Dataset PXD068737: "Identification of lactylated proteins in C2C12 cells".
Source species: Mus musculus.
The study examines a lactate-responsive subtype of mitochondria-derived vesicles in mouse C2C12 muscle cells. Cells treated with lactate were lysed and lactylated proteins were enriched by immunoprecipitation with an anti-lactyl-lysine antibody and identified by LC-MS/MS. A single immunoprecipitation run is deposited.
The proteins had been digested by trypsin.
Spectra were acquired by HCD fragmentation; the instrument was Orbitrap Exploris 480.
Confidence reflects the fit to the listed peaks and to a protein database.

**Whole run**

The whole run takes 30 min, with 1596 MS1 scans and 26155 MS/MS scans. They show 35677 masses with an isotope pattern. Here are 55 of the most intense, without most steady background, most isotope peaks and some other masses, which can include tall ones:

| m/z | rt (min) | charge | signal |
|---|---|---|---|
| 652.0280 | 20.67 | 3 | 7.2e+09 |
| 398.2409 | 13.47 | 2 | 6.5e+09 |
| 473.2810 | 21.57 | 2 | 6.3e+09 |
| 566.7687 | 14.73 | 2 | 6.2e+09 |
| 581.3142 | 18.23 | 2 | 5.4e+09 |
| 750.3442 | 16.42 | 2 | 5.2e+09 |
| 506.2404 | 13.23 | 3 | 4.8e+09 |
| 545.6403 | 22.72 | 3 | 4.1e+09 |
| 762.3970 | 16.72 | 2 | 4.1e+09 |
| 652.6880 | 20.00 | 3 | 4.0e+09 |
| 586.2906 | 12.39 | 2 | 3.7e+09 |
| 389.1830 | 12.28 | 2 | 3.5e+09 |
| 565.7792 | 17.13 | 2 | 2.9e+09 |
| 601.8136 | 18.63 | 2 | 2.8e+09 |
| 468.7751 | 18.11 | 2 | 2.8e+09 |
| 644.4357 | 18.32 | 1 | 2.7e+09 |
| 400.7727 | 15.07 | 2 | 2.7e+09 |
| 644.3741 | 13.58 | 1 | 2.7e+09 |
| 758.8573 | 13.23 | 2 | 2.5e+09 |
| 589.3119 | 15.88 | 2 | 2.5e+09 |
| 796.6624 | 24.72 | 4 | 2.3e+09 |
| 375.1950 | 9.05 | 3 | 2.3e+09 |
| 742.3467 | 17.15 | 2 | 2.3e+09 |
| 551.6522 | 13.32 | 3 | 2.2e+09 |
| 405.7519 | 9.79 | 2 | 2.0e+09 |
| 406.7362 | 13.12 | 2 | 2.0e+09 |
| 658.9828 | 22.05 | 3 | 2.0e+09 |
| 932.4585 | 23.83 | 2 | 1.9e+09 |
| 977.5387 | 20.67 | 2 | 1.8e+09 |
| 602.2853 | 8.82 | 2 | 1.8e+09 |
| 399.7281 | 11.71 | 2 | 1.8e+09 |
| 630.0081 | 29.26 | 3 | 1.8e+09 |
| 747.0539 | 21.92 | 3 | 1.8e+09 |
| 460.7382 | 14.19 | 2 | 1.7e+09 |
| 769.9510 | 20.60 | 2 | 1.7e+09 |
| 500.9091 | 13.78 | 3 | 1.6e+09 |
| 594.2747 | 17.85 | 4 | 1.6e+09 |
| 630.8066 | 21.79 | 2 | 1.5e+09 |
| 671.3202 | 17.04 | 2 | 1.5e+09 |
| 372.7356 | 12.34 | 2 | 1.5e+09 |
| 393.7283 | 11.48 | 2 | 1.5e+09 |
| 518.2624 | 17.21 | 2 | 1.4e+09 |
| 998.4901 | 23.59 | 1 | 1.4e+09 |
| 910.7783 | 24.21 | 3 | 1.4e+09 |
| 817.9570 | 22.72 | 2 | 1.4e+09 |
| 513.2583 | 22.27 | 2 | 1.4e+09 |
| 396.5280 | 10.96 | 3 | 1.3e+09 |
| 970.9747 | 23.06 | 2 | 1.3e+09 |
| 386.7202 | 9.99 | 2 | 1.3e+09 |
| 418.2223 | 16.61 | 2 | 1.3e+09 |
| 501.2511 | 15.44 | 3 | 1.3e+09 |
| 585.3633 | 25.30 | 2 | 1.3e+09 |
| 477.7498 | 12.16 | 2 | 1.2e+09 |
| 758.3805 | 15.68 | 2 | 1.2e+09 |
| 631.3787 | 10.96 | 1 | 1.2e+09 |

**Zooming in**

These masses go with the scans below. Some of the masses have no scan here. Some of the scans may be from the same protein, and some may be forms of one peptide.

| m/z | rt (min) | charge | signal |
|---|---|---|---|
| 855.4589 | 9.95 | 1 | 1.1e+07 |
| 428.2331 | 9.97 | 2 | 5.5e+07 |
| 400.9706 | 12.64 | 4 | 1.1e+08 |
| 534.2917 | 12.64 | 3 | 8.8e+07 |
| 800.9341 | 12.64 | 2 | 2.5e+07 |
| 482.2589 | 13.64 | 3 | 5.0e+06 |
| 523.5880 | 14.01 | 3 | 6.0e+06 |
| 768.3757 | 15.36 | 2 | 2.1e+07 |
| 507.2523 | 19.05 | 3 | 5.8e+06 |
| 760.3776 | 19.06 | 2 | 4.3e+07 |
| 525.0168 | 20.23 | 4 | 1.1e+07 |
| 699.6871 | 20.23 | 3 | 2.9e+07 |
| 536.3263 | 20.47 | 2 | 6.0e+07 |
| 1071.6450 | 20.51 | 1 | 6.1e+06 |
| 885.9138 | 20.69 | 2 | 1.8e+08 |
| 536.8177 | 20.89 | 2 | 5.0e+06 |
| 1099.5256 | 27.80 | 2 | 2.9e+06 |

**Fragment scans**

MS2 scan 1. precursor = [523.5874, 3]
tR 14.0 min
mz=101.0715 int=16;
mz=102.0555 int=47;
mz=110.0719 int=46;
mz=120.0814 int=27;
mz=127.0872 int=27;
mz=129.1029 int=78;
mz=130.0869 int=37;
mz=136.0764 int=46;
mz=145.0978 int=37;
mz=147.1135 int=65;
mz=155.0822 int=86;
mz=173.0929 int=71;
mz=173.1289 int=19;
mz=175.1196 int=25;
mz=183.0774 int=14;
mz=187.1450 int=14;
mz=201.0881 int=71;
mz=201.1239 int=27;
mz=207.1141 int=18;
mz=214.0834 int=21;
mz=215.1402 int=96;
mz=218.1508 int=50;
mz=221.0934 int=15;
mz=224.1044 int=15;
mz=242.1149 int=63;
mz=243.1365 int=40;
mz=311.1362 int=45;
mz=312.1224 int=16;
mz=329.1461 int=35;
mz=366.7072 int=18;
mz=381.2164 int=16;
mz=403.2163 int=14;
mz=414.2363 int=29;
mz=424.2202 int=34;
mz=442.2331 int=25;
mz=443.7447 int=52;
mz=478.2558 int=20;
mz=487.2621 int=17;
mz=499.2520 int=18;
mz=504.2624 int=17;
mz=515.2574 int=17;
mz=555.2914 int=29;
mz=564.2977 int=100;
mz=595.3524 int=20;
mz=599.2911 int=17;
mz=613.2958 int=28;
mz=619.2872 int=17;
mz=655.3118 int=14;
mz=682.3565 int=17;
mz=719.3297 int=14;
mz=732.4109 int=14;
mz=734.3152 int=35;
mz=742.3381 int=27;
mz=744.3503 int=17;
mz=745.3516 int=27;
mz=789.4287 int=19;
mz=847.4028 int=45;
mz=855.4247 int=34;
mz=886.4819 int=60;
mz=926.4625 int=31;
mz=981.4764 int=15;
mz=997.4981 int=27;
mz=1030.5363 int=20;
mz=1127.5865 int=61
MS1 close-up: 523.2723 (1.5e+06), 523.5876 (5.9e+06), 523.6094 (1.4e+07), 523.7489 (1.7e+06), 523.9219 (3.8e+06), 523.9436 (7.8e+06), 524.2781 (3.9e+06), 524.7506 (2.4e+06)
Fragment assignments:
ion	m/z
y1 +K	147.1135
y2 +A	218.1508
y5 +HEE	613.2958
y6 +E	742.3381
y7 +L	855.4247
y8 +A	926.4625
y9 +A	997.4981
y9 2+	499.2520
y11 2+ +AE	599.2911
b2 +LE	243.1365
y1-H2O	129.1029
y1-NH3	130.0869
y2-NH3	201.1239
y13-H2O 2+	719.3297
a2	215.1402
immonium E	102.0555
immonium H	110.0719
Best match: LEEAEAALEHEEAK - 99%

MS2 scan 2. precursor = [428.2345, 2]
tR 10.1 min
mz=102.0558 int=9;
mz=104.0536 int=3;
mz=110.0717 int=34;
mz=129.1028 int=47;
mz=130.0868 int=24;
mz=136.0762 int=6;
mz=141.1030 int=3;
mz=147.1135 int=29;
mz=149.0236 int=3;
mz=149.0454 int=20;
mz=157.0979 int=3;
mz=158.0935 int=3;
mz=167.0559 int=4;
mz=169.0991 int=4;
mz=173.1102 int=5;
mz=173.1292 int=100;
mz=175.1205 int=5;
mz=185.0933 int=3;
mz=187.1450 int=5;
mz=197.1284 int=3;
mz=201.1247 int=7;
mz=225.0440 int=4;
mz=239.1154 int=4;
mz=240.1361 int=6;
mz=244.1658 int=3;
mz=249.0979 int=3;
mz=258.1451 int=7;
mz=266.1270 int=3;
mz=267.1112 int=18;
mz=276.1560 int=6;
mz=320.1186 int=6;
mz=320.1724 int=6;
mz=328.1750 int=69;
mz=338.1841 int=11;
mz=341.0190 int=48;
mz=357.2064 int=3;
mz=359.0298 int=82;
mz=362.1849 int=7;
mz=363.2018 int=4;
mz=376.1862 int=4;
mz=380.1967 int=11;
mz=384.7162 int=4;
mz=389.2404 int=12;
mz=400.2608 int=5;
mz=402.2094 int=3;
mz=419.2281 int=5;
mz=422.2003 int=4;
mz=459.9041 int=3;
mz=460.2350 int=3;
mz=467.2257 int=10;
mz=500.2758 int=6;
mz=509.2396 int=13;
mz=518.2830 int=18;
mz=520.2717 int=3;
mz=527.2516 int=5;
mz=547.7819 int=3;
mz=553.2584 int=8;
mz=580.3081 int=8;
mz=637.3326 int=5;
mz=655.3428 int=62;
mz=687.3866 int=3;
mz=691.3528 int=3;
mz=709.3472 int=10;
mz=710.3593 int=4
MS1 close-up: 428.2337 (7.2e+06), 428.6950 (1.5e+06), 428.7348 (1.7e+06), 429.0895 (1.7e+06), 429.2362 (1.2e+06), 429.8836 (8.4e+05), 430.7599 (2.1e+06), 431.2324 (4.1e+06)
Fragment assignments:
ion	m/z
y1 +K	147.1135
y2 +E	276.1560
y3 +L	389.2404
y4 +E	518.2830
y5 +H	655.3428
y5 2+	328.1750
y6 2+ +I	384.7162
b2 +SI	201.1247
b3 +H	338.1841
b4 +E	467.2257
b5 +L	580.3081
b6 +E	709.3472
y1-H2O	129.1028
y1-NH3	130.0868
y2-H2O	258.1451
y4-H2O	500.2758
y5-H2O	637.3326
b3-H2O	320.1724
a2	173.1292
parent-H2O 2+	419.2281
int. HE-CO	239.1154
int. HE-H2O	249.0979
int. HE	267.1112
int. IHE-H2O	362.1849
int. IHE	380.1967
int. HELE	509.2396
immonium E	102.0558
immonium H	110.0717
Best match: SIHELEK - 99%

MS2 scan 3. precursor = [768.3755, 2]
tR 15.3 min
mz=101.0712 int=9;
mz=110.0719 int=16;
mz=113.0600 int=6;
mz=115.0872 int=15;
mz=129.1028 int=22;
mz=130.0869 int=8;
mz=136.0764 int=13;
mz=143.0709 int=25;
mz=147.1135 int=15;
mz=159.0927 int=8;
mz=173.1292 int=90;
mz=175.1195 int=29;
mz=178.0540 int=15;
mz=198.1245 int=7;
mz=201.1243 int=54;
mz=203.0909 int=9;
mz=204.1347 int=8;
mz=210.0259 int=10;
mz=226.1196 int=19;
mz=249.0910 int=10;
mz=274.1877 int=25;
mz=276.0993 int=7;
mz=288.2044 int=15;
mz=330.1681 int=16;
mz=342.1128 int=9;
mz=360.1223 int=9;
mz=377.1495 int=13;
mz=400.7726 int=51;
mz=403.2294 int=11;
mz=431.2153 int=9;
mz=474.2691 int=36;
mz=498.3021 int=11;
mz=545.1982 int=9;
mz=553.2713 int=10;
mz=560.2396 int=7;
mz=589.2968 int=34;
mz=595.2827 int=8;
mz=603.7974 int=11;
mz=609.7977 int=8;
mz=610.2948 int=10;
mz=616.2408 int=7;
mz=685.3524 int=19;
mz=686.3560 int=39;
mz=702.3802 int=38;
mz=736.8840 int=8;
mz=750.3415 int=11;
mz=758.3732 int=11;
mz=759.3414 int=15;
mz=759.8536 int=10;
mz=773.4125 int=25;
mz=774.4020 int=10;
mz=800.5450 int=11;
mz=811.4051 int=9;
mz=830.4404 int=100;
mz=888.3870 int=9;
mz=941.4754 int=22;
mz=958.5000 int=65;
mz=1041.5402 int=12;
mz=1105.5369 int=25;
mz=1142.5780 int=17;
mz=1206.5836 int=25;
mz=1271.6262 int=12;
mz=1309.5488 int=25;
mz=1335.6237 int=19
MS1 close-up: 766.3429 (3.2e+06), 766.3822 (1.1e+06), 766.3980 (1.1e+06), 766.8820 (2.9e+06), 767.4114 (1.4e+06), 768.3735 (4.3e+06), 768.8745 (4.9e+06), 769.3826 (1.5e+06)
Fragment assignments:
ion	m/z
y1 +R	175.1195
y2 +V	274.1877
y3 +E	403.2294
y4 +A	474.2691
y5 +D	589.2968
y6 +L	702.3802
y7 +A	773.4125
y8 +G	830.4404
y9 +Q	958.5000
y10 +M(ox)	1105.5369
y10 2+	553.2713
y11 +T	1206.5836
y11 2+	603.7974
y12 +E	1335.6237
b2 +TV	201.1243
b3 +E	330.1681
b4 +T	431.2153
y6-NH3	685.3524
y9-NH3	941.4754
y10-CH4SO	1041.5402
y11-CH4SO	1142.5780
y11-NH3 2+	595.2827
y12-CH4SO	1271.6262
b5-H2O	560.2396
a2	173.1292
int. TM(ox)	249.0910
int. TM(ox)Q	377.1495
immonium Q	101.0712
Best match: TVETM(ox)QGALDAEVR - 99%

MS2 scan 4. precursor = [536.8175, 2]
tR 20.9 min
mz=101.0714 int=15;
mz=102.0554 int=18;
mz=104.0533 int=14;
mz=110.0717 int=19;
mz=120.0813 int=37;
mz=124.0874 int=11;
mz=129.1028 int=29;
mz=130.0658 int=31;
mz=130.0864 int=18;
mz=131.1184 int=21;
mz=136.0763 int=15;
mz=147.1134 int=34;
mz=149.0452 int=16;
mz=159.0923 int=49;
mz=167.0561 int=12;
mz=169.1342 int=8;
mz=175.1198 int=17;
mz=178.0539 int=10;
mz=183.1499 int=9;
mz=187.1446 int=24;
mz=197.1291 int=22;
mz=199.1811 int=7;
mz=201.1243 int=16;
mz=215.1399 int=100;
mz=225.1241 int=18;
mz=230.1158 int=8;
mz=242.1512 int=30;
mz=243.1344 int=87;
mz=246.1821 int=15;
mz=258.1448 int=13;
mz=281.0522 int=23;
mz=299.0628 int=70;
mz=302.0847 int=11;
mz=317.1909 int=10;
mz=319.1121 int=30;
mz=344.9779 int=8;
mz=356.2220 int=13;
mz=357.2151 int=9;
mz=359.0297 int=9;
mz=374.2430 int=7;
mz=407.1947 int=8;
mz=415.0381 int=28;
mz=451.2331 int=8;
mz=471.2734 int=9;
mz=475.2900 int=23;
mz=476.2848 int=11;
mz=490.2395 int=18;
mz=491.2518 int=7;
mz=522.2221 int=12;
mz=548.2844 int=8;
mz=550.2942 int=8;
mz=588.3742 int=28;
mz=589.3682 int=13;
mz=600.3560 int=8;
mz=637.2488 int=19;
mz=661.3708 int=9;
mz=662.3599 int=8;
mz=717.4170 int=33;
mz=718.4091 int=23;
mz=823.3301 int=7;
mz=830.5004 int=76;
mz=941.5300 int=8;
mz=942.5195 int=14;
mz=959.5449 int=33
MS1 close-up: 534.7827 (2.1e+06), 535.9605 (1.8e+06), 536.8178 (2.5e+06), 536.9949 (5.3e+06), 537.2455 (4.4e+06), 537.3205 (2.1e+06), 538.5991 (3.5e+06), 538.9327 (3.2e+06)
Fragment assignments:
ion	m/z
y1 +K	147.1134
y2 +V	246.1821
y3 +Q	374.2430
y4 +T	475.2900
y5 +L	588.3742
y6 +E	717.4170
y7 +L	830.5004
y8 +Q(deam)	959.5449
b2 +IQ(deam)	243.1344
b3 +L	356.2220
y1-H2O	129.1028
y1-NH3	130.0864
y3-NH3	357.2151
y8-H2O	941.5300
y8-NH3	942.5195
y8-H2O 2+	471.2734
b2-H2O	225.1241
a2	215.1399
immonium Q	101.0714
immonium E	102.0554
Best match: IQ(deam)LELTQVK - 99%

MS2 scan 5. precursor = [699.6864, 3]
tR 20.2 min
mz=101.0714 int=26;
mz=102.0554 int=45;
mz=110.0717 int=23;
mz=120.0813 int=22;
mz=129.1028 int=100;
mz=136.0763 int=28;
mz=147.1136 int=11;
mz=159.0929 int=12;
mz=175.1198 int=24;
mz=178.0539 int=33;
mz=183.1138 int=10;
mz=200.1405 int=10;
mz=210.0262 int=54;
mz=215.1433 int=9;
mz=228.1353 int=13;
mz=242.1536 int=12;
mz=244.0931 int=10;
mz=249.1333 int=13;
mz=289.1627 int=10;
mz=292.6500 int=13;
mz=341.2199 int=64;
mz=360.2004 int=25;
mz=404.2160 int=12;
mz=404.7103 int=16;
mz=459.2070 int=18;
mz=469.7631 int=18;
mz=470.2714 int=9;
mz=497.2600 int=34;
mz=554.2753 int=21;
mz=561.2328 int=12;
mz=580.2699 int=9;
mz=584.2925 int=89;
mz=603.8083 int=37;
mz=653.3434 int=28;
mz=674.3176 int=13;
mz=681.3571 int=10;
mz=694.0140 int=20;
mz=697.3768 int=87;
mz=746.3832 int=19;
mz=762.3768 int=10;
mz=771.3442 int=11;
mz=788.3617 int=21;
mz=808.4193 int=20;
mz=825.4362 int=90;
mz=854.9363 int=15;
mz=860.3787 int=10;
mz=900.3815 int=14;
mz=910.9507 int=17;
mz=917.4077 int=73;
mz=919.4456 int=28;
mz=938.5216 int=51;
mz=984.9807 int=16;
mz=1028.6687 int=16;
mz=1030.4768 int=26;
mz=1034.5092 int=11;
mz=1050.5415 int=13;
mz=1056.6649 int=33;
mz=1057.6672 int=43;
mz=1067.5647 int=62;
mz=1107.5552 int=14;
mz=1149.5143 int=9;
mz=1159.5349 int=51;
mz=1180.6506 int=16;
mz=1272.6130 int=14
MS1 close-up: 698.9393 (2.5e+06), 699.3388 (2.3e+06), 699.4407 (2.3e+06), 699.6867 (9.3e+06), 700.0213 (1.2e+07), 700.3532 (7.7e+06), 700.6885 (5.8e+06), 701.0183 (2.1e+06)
Fragment assignments:
ion	m/z
y1 +R	175.1198
y2 +N	289.1627
y3 +A	360.2004
y4 +H	497.2600
y4 2+	249.1333
y5 +S	584.2925
y5 2+	292.6500
y6 +L	697.3768
y7 +Q	825.4362
y8 +I	938.5216
y8 2+	469.7631
y9 +E	1067.5647
y10 +I	1180.6506
y15 2+	854.9363
y17 2+ +ME	984.9807
b5	561.2328
b6 +L	674.3176
b7 +N	788.3617
b8 +E	917.4077
b8 2+	459.2070
b10 +IE	1159.5349
b10 2+	580.2699
b11 +I	1272.6130
y7-H2O 2+	404.2160
y7-NH3 2+	404.7103
y9-NH3	1050.5415
y16-NH3 2+	910.9507
b7-NH3	771.3442
b8-NH3	900.3815
parent-NH3 3+	694.0140
int. LN-CO	200.1405
int. LN	228.1353
int. NE	244.0931
immonium Q	101.0714
immonium E	102.0554
immonium H	110.0717
Best match: KMEGDLNEIEIQLSHANR - 99%

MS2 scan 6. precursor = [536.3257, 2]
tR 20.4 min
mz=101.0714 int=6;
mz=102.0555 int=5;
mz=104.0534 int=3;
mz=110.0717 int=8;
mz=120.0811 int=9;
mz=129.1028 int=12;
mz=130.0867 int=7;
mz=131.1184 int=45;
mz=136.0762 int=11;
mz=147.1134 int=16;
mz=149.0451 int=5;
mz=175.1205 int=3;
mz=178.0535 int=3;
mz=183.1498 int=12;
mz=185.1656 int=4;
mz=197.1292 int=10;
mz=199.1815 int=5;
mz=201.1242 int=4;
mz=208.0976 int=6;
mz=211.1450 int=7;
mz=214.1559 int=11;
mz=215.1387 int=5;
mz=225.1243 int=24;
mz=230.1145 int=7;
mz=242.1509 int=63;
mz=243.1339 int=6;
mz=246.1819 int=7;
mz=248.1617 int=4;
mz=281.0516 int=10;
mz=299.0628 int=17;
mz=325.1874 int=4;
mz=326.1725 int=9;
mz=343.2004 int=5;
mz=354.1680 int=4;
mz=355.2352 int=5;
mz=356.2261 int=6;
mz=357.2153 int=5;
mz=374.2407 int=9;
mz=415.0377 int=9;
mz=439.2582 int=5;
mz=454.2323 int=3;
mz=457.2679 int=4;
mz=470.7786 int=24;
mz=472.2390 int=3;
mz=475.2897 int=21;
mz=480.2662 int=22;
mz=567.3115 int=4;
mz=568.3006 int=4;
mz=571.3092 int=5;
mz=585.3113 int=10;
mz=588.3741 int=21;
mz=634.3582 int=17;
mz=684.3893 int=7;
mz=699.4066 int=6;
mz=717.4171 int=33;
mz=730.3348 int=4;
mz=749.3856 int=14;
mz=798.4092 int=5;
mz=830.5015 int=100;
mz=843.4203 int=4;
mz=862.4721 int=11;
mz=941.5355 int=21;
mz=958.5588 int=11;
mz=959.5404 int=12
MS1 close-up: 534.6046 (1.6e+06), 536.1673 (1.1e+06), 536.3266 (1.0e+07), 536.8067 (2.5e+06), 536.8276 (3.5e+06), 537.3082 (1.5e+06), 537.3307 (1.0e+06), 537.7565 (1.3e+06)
Against scan 4, the neutral mass is about 0.98 Da lighter. Shared peaks include that scan's y1, y2, y3, y4, y5, y6 and y7. Shifted by that mass: scan 4's b2 to 242.1509, b3 to 355.2352, y8 to 958.5588.
Fragment assignments:
ion	m/z
y1 +K	147.1134
y2 +V	246.1819
y3 +Q	374.2407
y4 +T	475.2897
y5 +L	588.3741
y6 +E	717.4171
y7 +L	830.5015
y8 +Q	958.5588
b2 +IQ	242.1509
b3 +L	355.2352
y1-H2O	129.1028
y1-NH3	130.0867
y3-NH3	357.2153
y6-H2O	699.4066
y8-NH3	941.5355
y8-H2O 2+	470.7786
b2-NH3	225.1243
a2	214.1559
int. LT-H2O	197.1292
int. LT	215.1387
int. TQ	230.1145
int. LE	243.1339
int. LTQ-H2O	325.1874
int. LTQ	343.2004
int. LELT	457.2679
int. ELTQ	472.2390
immonium Q	101.0714
immonium E	102.0555
Best match: IQLELTQVK - 99%

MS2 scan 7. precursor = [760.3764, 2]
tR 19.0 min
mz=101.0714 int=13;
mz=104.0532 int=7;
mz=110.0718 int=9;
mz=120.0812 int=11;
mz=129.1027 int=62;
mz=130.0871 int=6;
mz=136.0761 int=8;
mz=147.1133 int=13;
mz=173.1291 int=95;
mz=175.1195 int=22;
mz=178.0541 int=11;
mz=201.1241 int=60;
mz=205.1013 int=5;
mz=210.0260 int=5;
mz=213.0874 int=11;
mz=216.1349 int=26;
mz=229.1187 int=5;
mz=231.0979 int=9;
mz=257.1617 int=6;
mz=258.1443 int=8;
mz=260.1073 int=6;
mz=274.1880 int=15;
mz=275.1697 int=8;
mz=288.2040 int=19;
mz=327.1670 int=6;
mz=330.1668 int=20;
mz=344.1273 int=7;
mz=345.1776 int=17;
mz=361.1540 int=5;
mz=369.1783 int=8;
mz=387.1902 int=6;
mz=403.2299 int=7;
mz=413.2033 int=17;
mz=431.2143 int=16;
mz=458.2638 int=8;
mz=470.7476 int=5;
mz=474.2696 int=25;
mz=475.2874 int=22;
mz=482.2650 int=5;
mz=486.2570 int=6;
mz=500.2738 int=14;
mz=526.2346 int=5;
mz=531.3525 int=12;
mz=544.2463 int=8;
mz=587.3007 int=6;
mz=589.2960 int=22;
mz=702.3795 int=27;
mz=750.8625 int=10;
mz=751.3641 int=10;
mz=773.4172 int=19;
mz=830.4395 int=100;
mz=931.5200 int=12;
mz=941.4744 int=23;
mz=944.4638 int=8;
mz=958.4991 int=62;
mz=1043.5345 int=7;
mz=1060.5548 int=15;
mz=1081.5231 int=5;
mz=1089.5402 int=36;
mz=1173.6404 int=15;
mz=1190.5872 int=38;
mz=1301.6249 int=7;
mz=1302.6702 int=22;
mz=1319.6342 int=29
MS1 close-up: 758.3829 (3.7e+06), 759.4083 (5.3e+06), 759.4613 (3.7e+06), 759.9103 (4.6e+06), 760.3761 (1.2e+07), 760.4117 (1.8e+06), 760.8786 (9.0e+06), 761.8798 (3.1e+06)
Compared with scan 3, this peptide measures about 16.00 Da lighter. Recurring here: scan 3's y2, y3, y4, y5, y6, y7, y8 and y9. Moved by the same mass: scan 3's y10 to 1089.5402, y11 to 1190.5872, y12 to 1319.6342.
Fragment assignments:
ion	m/z
y1 +R	175.1195
y2 +V	274.1880
y3 +E	403.2299
y4 +A	474.2696
y5 +D	589.2960
y6 +L	702.3795
y7 +A	773.4172
y8 +G	830.4395
y9 +Q	958.4991
y10 +M	1089.5402
y11 +T	1190.5872
y12 +E	1319.6342
b2 +TV	201.1241
b3 +E	330.1668
b4 +T	431.2143
y2-NH3	257.1617
y9-NH3	941.4744
y9-H2O 2+	470.7476
y12-H2O	1301.6249
b4-H2O	413.2033
b5-H2O	544.2463
a2	173.1291
int. ET-H2O	213.0874
int. VE	229.1187
int. ET	231.0979
int. MQ	260.1073
int. TMQ	361.1540
immonium Q	101.0714
immonium M	104.0532
Best match: TVETMQGALDAEVR - 99%

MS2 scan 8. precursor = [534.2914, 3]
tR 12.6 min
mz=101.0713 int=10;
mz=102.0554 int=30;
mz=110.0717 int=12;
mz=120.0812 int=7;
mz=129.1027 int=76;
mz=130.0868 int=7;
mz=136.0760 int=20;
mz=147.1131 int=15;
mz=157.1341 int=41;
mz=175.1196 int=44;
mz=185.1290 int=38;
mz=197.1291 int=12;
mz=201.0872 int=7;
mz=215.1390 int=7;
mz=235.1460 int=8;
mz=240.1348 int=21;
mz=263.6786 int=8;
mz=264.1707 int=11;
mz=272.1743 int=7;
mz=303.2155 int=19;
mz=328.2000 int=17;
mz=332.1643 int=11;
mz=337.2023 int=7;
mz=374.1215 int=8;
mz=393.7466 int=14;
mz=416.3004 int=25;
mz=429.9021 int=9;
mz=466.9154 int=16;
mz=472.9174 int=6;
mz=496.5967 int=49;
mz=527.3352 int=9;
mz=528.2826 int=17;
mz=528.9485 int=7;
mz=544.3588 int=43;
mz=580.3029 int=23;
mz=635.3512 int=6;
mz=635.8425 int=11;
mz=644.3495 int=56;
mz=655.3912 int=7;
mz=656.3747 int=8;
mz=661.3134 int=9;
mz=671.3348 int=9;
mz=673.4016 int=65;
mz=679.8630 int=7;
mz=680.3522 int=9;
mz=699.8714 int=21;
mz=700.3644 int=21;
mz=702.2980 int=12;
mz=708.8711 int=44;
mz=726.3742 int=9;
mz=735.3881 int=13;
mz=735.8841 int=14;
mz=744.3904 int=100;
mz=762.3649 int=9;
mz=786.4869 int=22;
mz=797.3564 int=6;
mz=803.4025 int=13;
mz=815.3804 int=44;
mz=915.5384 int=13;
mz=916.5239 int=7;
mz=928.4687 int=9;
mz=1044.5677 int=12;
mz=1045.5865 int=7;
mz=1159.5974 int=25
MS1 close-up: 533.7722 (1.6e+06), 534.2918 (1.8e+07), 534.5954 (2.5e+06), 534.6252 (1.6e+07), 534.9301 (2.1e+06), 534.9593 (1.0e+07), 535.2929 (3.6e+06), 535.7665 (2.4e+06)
Fragment assignments:
ion	m/z
y1 +R	175.1196
y2 +K	303.2155
y3 +L	416.3004
y4 +Q	544.3588
y5 +E	673.4016
y5 2+	337.2023
y6 +I	786.4869
y6 2+	393.7466
y8 +EE	1044.5677
y9 +D	1159.5974
y9 2+	580.3029
y10 2+ +K	644.3495
y10 3+	429.9021
y11 2+ +E	708.8711
y11 3+	472.9174
y12 2+ +A	744.3904
y12 3+	496.5967
b2 +IA	185.1290
b7	815.3804
b8 +I	928.4687
y4-NH3	527.3352
y4-NH3 2+	264.1707
y5-H2O	655.3912
y5-NH3	656.3747
y5-H2O 2+	328.2000
y10-H2O 2+	635.3512
y10-NH3 2+	635.8425
y11-H2O 2+	699.8714
y11-NH3 2+	700.3644
y12-H2O 2+	735.3881
y12-NH3 2+	735.8841
a2	157.1341
parent-H2O 3+	528.2826
int. AE	201.0872
int. DEE	374.1215
immonium Q	101.0713
immonium E	102.0554
Best match: IAEKDEEIEQLKR - 99%

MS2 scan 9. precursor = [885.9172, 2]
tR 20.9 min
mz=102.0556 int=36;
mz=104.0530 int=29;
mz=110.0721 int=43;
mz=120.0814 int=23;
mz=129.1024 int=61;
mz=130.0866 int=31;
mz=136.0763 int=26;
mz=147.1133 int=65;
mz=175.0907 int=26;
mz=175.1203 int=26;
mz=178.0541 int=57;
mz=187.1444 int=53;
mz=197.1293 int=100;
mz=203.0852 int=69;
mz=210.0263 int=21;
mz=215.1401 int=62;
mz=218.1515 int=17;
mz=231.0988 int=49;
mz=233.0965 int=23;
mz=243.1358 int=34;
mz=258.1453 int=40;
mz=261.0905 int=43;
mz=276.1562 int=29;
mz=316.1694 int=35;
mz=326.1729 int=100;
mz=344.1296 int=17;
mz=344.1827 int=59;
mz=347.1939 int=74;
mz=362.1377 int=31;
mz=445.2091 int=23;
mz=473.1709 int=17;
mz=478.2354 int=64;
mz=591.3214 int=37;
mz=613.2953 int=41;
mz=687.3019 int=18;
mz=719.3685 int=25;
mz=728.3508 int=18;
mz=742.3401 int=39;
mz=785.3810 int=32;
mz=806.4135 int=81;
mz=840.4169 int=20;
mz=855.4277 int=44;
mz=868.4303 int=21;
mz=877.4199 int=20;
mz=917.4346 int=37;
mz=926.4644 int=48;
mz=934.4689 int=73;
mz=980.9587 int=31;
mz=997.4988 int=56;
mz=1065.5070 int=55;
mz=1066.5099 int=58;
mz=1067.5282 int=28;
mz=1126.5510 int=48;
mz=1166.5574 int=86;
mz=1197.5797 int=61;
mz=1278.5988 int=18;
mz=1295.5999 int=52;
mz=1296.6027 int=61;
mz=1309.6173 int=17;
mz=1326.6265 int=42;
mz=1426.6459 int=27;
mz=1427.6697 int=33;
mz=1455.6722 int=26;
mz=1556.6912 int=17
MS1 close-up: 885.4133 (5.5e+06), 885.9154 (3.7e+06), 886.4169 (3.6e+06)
Relative to scan 1, this peptide measures about 202.08 Da heavier. Recurring here: that scan's y1, y2, y5, y6, y7, y8 and y9. Shifted by that mass: that scan's b2 to 445.2091 (b4 here).
Fragment assignments:
ion	m/z
y1 +K	147.1133
y2 +A	218.1515
y3 +E	347.1939
y5 +HE	613.2953
y6 +E	742.3401
y7 +L	855.4277
y8 +A	926.4644
y9 +A	997.4988
y10 +E	1126.5510
y11 +A	1197.5797
y12 +E	1326.6265
y13 +E	1455.6722
b2 +MA	203.0852
b3 +L	316.1694
b4 +E	445.2091
b12	1295.5999
y1-H2O	129.1024
y1-NH3	130.0866
a2	175.0907
immonium E	102.0556
immonium M	104.0530
immonium H	110.0721
b12 M+1	1296.6027
Best match: MALEEAEAALEHEEAK - 99%
Likely co-fragmented peptide: LTEMETMQSQLMAEK, 2+, precursor 885.41. Ions: b2 215.1401, y2 276.1562, b3 344.1827, y4 478.2354, y5 591.3214, y7 806.4135, y8 934.4689, y9 1065.5070, y10 1166.5574, y12 1426.6459

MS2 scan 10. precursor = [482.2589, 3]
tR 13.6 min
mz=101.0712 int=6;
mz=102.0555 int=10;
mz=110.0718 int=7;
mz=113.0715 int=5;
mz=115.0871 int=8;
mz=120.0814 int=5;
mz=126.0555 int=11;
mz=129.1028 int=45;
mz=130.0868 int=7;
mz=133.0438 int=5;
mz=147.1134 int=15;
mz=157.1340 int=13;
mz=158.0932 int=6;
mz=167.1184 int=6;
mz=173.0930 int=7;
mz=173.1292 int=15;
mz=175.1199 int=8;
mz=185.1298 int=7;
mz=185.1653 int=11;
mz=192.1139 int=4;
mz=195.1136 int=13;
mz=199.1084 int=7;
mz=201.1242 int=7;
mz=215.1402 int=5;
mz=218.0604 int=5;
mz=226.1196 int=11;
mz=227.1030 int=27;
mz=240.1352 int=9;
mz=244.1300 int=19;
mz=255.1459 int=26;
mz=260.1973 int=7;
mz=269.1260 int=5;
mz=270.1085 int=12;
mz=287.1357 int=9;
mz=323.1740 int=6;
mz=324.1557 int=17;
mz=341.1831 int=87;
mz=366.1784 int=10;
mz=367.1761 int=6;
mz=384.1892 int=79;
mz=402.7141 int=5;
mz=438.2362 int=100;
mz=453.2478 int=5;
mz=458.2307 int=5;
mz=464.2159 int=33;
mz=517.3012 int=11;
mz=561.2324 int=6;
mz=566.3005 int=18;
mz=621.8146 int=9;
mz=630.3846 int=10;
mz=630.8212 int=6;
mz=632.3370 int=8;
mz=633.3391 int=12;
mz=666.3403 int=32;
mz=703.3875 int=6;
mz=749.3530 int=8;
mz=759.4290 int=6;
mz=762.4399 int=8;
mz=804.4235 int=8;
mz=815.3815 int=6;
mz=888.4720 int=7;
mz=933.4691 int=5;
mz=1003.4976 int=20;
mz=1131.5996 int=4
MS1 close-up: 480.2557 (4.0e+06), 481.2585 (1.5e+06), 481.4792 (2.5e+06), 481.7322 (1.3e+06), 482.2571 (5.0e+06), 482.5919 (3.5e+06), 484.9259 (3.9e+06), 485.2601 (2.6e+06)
Against scan 8, this peptide measures about 156.10 Da lighter. Shared peaks include that scan's b2 and b7. Shifted by that mass: that scan's y2 to 147.1134 (y1 here), y3 to 260.1973 (y2 here), y5 to 517.3012 (y4 here), y6 to 630.3846 (y5 here), y8 to 888.4720 (y7 here).
Fragment assignments:
ion	m/z
y1 +K	147.1134
y2 +L	260.1973
y4 +EQ	517.3012
y5 +I	630.3846
y6 +E	759.4290
y7 +E	888.4720
y8 +D	1003.4976
y9 +K	1131.5996
y9 2+	566.3005
y10 2+ +E	630.8212
y11 2+ +A	666.3403
b2 +IA	185.1298
b7	815.3815
y1-H2O	129.1028
y1-NH3	130.0868
y10-H2O 2+	621.8146
b2-H2O	167.1184
a2	157.1340
immonium Q	101.0712
immonium E	102.0555
Best match: IAEKDEEIEQLK - 99%

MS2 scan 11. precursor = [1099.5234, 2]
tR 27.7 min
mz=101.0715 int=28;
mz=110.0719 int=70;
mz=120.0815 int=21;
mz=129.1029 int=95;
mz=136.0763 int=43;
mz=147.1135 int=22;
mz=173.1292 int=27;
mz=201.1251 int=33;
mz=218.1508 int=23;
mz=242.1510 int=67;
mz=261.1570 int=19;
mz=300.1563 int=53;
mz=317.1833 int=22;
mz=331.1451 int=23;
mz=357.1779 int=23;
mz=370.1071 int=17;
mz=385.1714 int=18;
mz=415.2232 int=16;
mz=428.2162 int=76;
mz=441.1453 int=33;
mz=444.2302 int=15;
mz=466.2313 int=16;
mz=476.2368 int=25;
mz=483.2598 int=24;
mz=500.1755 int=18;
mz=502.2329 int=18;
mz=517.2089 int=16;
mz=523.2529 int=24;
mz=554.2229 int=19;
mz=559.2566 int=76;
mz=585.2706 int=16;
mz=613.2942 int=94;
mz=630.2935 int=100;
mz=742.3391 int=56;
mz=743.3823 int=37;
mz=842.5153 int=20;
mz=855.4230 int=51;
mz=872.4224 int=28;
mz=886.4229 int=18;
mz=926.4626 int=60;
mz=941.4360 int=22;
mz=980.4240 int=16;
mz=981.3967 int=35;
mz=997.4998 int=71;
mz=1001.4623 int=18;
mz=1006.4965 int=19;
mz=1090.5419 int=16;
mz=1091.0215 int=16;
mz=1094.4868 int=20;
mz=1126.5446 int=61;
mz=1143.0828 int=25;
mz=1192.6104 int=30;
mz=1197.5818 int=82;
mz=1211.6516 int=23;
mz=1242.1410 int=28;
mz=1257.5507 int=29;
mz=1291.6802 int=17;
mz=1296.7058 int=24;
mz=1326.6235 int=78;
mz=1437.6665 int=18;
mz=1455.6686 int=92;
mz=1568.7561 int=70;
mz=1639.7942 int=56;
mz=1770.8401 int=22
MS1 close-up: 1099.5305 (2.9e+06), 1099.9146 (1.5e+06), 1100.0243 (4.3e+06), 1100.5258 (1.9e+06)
Compared with scan 9, this peptide measures about 427.21 Da heavier. The peaks in common include that scan's y6, y7, y8, y9, y10, y11, y12 and y13. Shifted by that mass: scan 9's b2 to 630.2935 (b6 here), b3 to 743.3823 (b7 here), b4 to 872.4224 (b8 here).
Fragment assignments:
ion	m/z
y1 +K	147.1135
y2 +A	218.1508
y4 +EE	476.2368
y5 +H	613.2942
y6 +E	742.3391
y7 +L	855.4230
y8 +A	926.4626
y9 +A	997.4998
y10 +E	1126.5446
y11 +A	1197.5818
y12 +E	1326.6235
y13 +E	1455.6686
y14 +L	1568.7561
y15 +A	1639.7942
y16 +M	1770.8401
y18 2+ +IQ	1006.4965
b3 +ADI	300.1563
b4 +Q	428.2162
b5 +M	559.2566
b6 +A	630.2935
b7 +L	743.3823
b8 +E	872.4224
b9 +E	1001.4623
y1-H2O	129.1029
y2-NH3	201.1251
y13-H2O	1437.6665
y17-NH3 2+	941.4360
int. IQ	242.1510
int. QMA	331.1451
int. DIQ	357.1779
int. IQMA	444.2302
immonium Q	101.0715
immonium H	110.0719
Best match: ADIQMALEEAEAALEHEEAK - 99%

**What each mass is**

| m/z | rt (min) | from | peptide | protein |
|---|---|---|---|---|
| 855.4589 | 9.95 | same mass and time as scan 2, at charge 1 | SIHELEK | Myh3 (or a close relative) |
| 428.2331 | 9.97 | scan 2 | SIHELEK | Myh3 (or a close relative) |
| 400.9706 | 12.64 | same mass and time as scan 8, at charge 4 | IAEKDEEIEQLKR | Myh3 |
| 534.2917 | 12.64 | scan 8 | IAEKDEEIEQLKR | Myh3 |
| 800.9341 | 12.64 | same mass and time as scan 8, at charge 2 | IAEKDEEIEQLKR | Myh3 |
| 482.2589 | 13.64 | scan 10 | IAEKDEEIEQLK | Myh3 |
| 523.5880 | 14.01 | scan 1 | LEEAEAALEHEEAK | Myh3 |
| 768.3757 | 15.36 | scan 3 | TVETM(ox)QGALDAEVR | Myh3 |
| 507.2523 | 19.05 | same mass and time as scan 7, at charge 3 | TVETMQGALDAEVR | Myh3 |
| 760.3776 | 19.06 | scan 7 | TVETMQGALDAEVR | Myh3 |
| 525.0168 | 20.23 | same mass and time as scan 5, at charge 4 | KMEGDLNEIEIQLSHANR | Myh3 |
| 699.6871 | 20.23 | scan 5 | KMEGDLNEIEIQLSHANR | Myh3 |
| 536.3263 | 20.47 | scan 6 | IQLELTQVK | Myh3 |
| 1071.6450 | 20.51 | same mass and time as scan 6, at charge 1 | IQLELTQVK | Myh3 |
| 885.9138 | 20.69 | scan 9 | MALEEAEAALEHEEAK | Myh3 |
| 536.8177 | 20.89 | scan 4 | IQ(deam)LELTQVK | Myh3 |
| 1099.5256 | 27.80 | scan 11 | ADIQMALEEAEAALEHEEAK | Myh3 |

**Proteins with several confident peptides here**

- Scans 1, 2, 3, 4, 5, 6, 7, 8, 9, 10 and 11: 9 peptides of Myosin-3 (Myh3, P13541). These scans cover residues 1523-1529, 1539-1558, 1562-1570, 1577-1589, 1594-1607 and 1618-1635 of its 1940 residues. 1 of the peptides could also come from a close relative.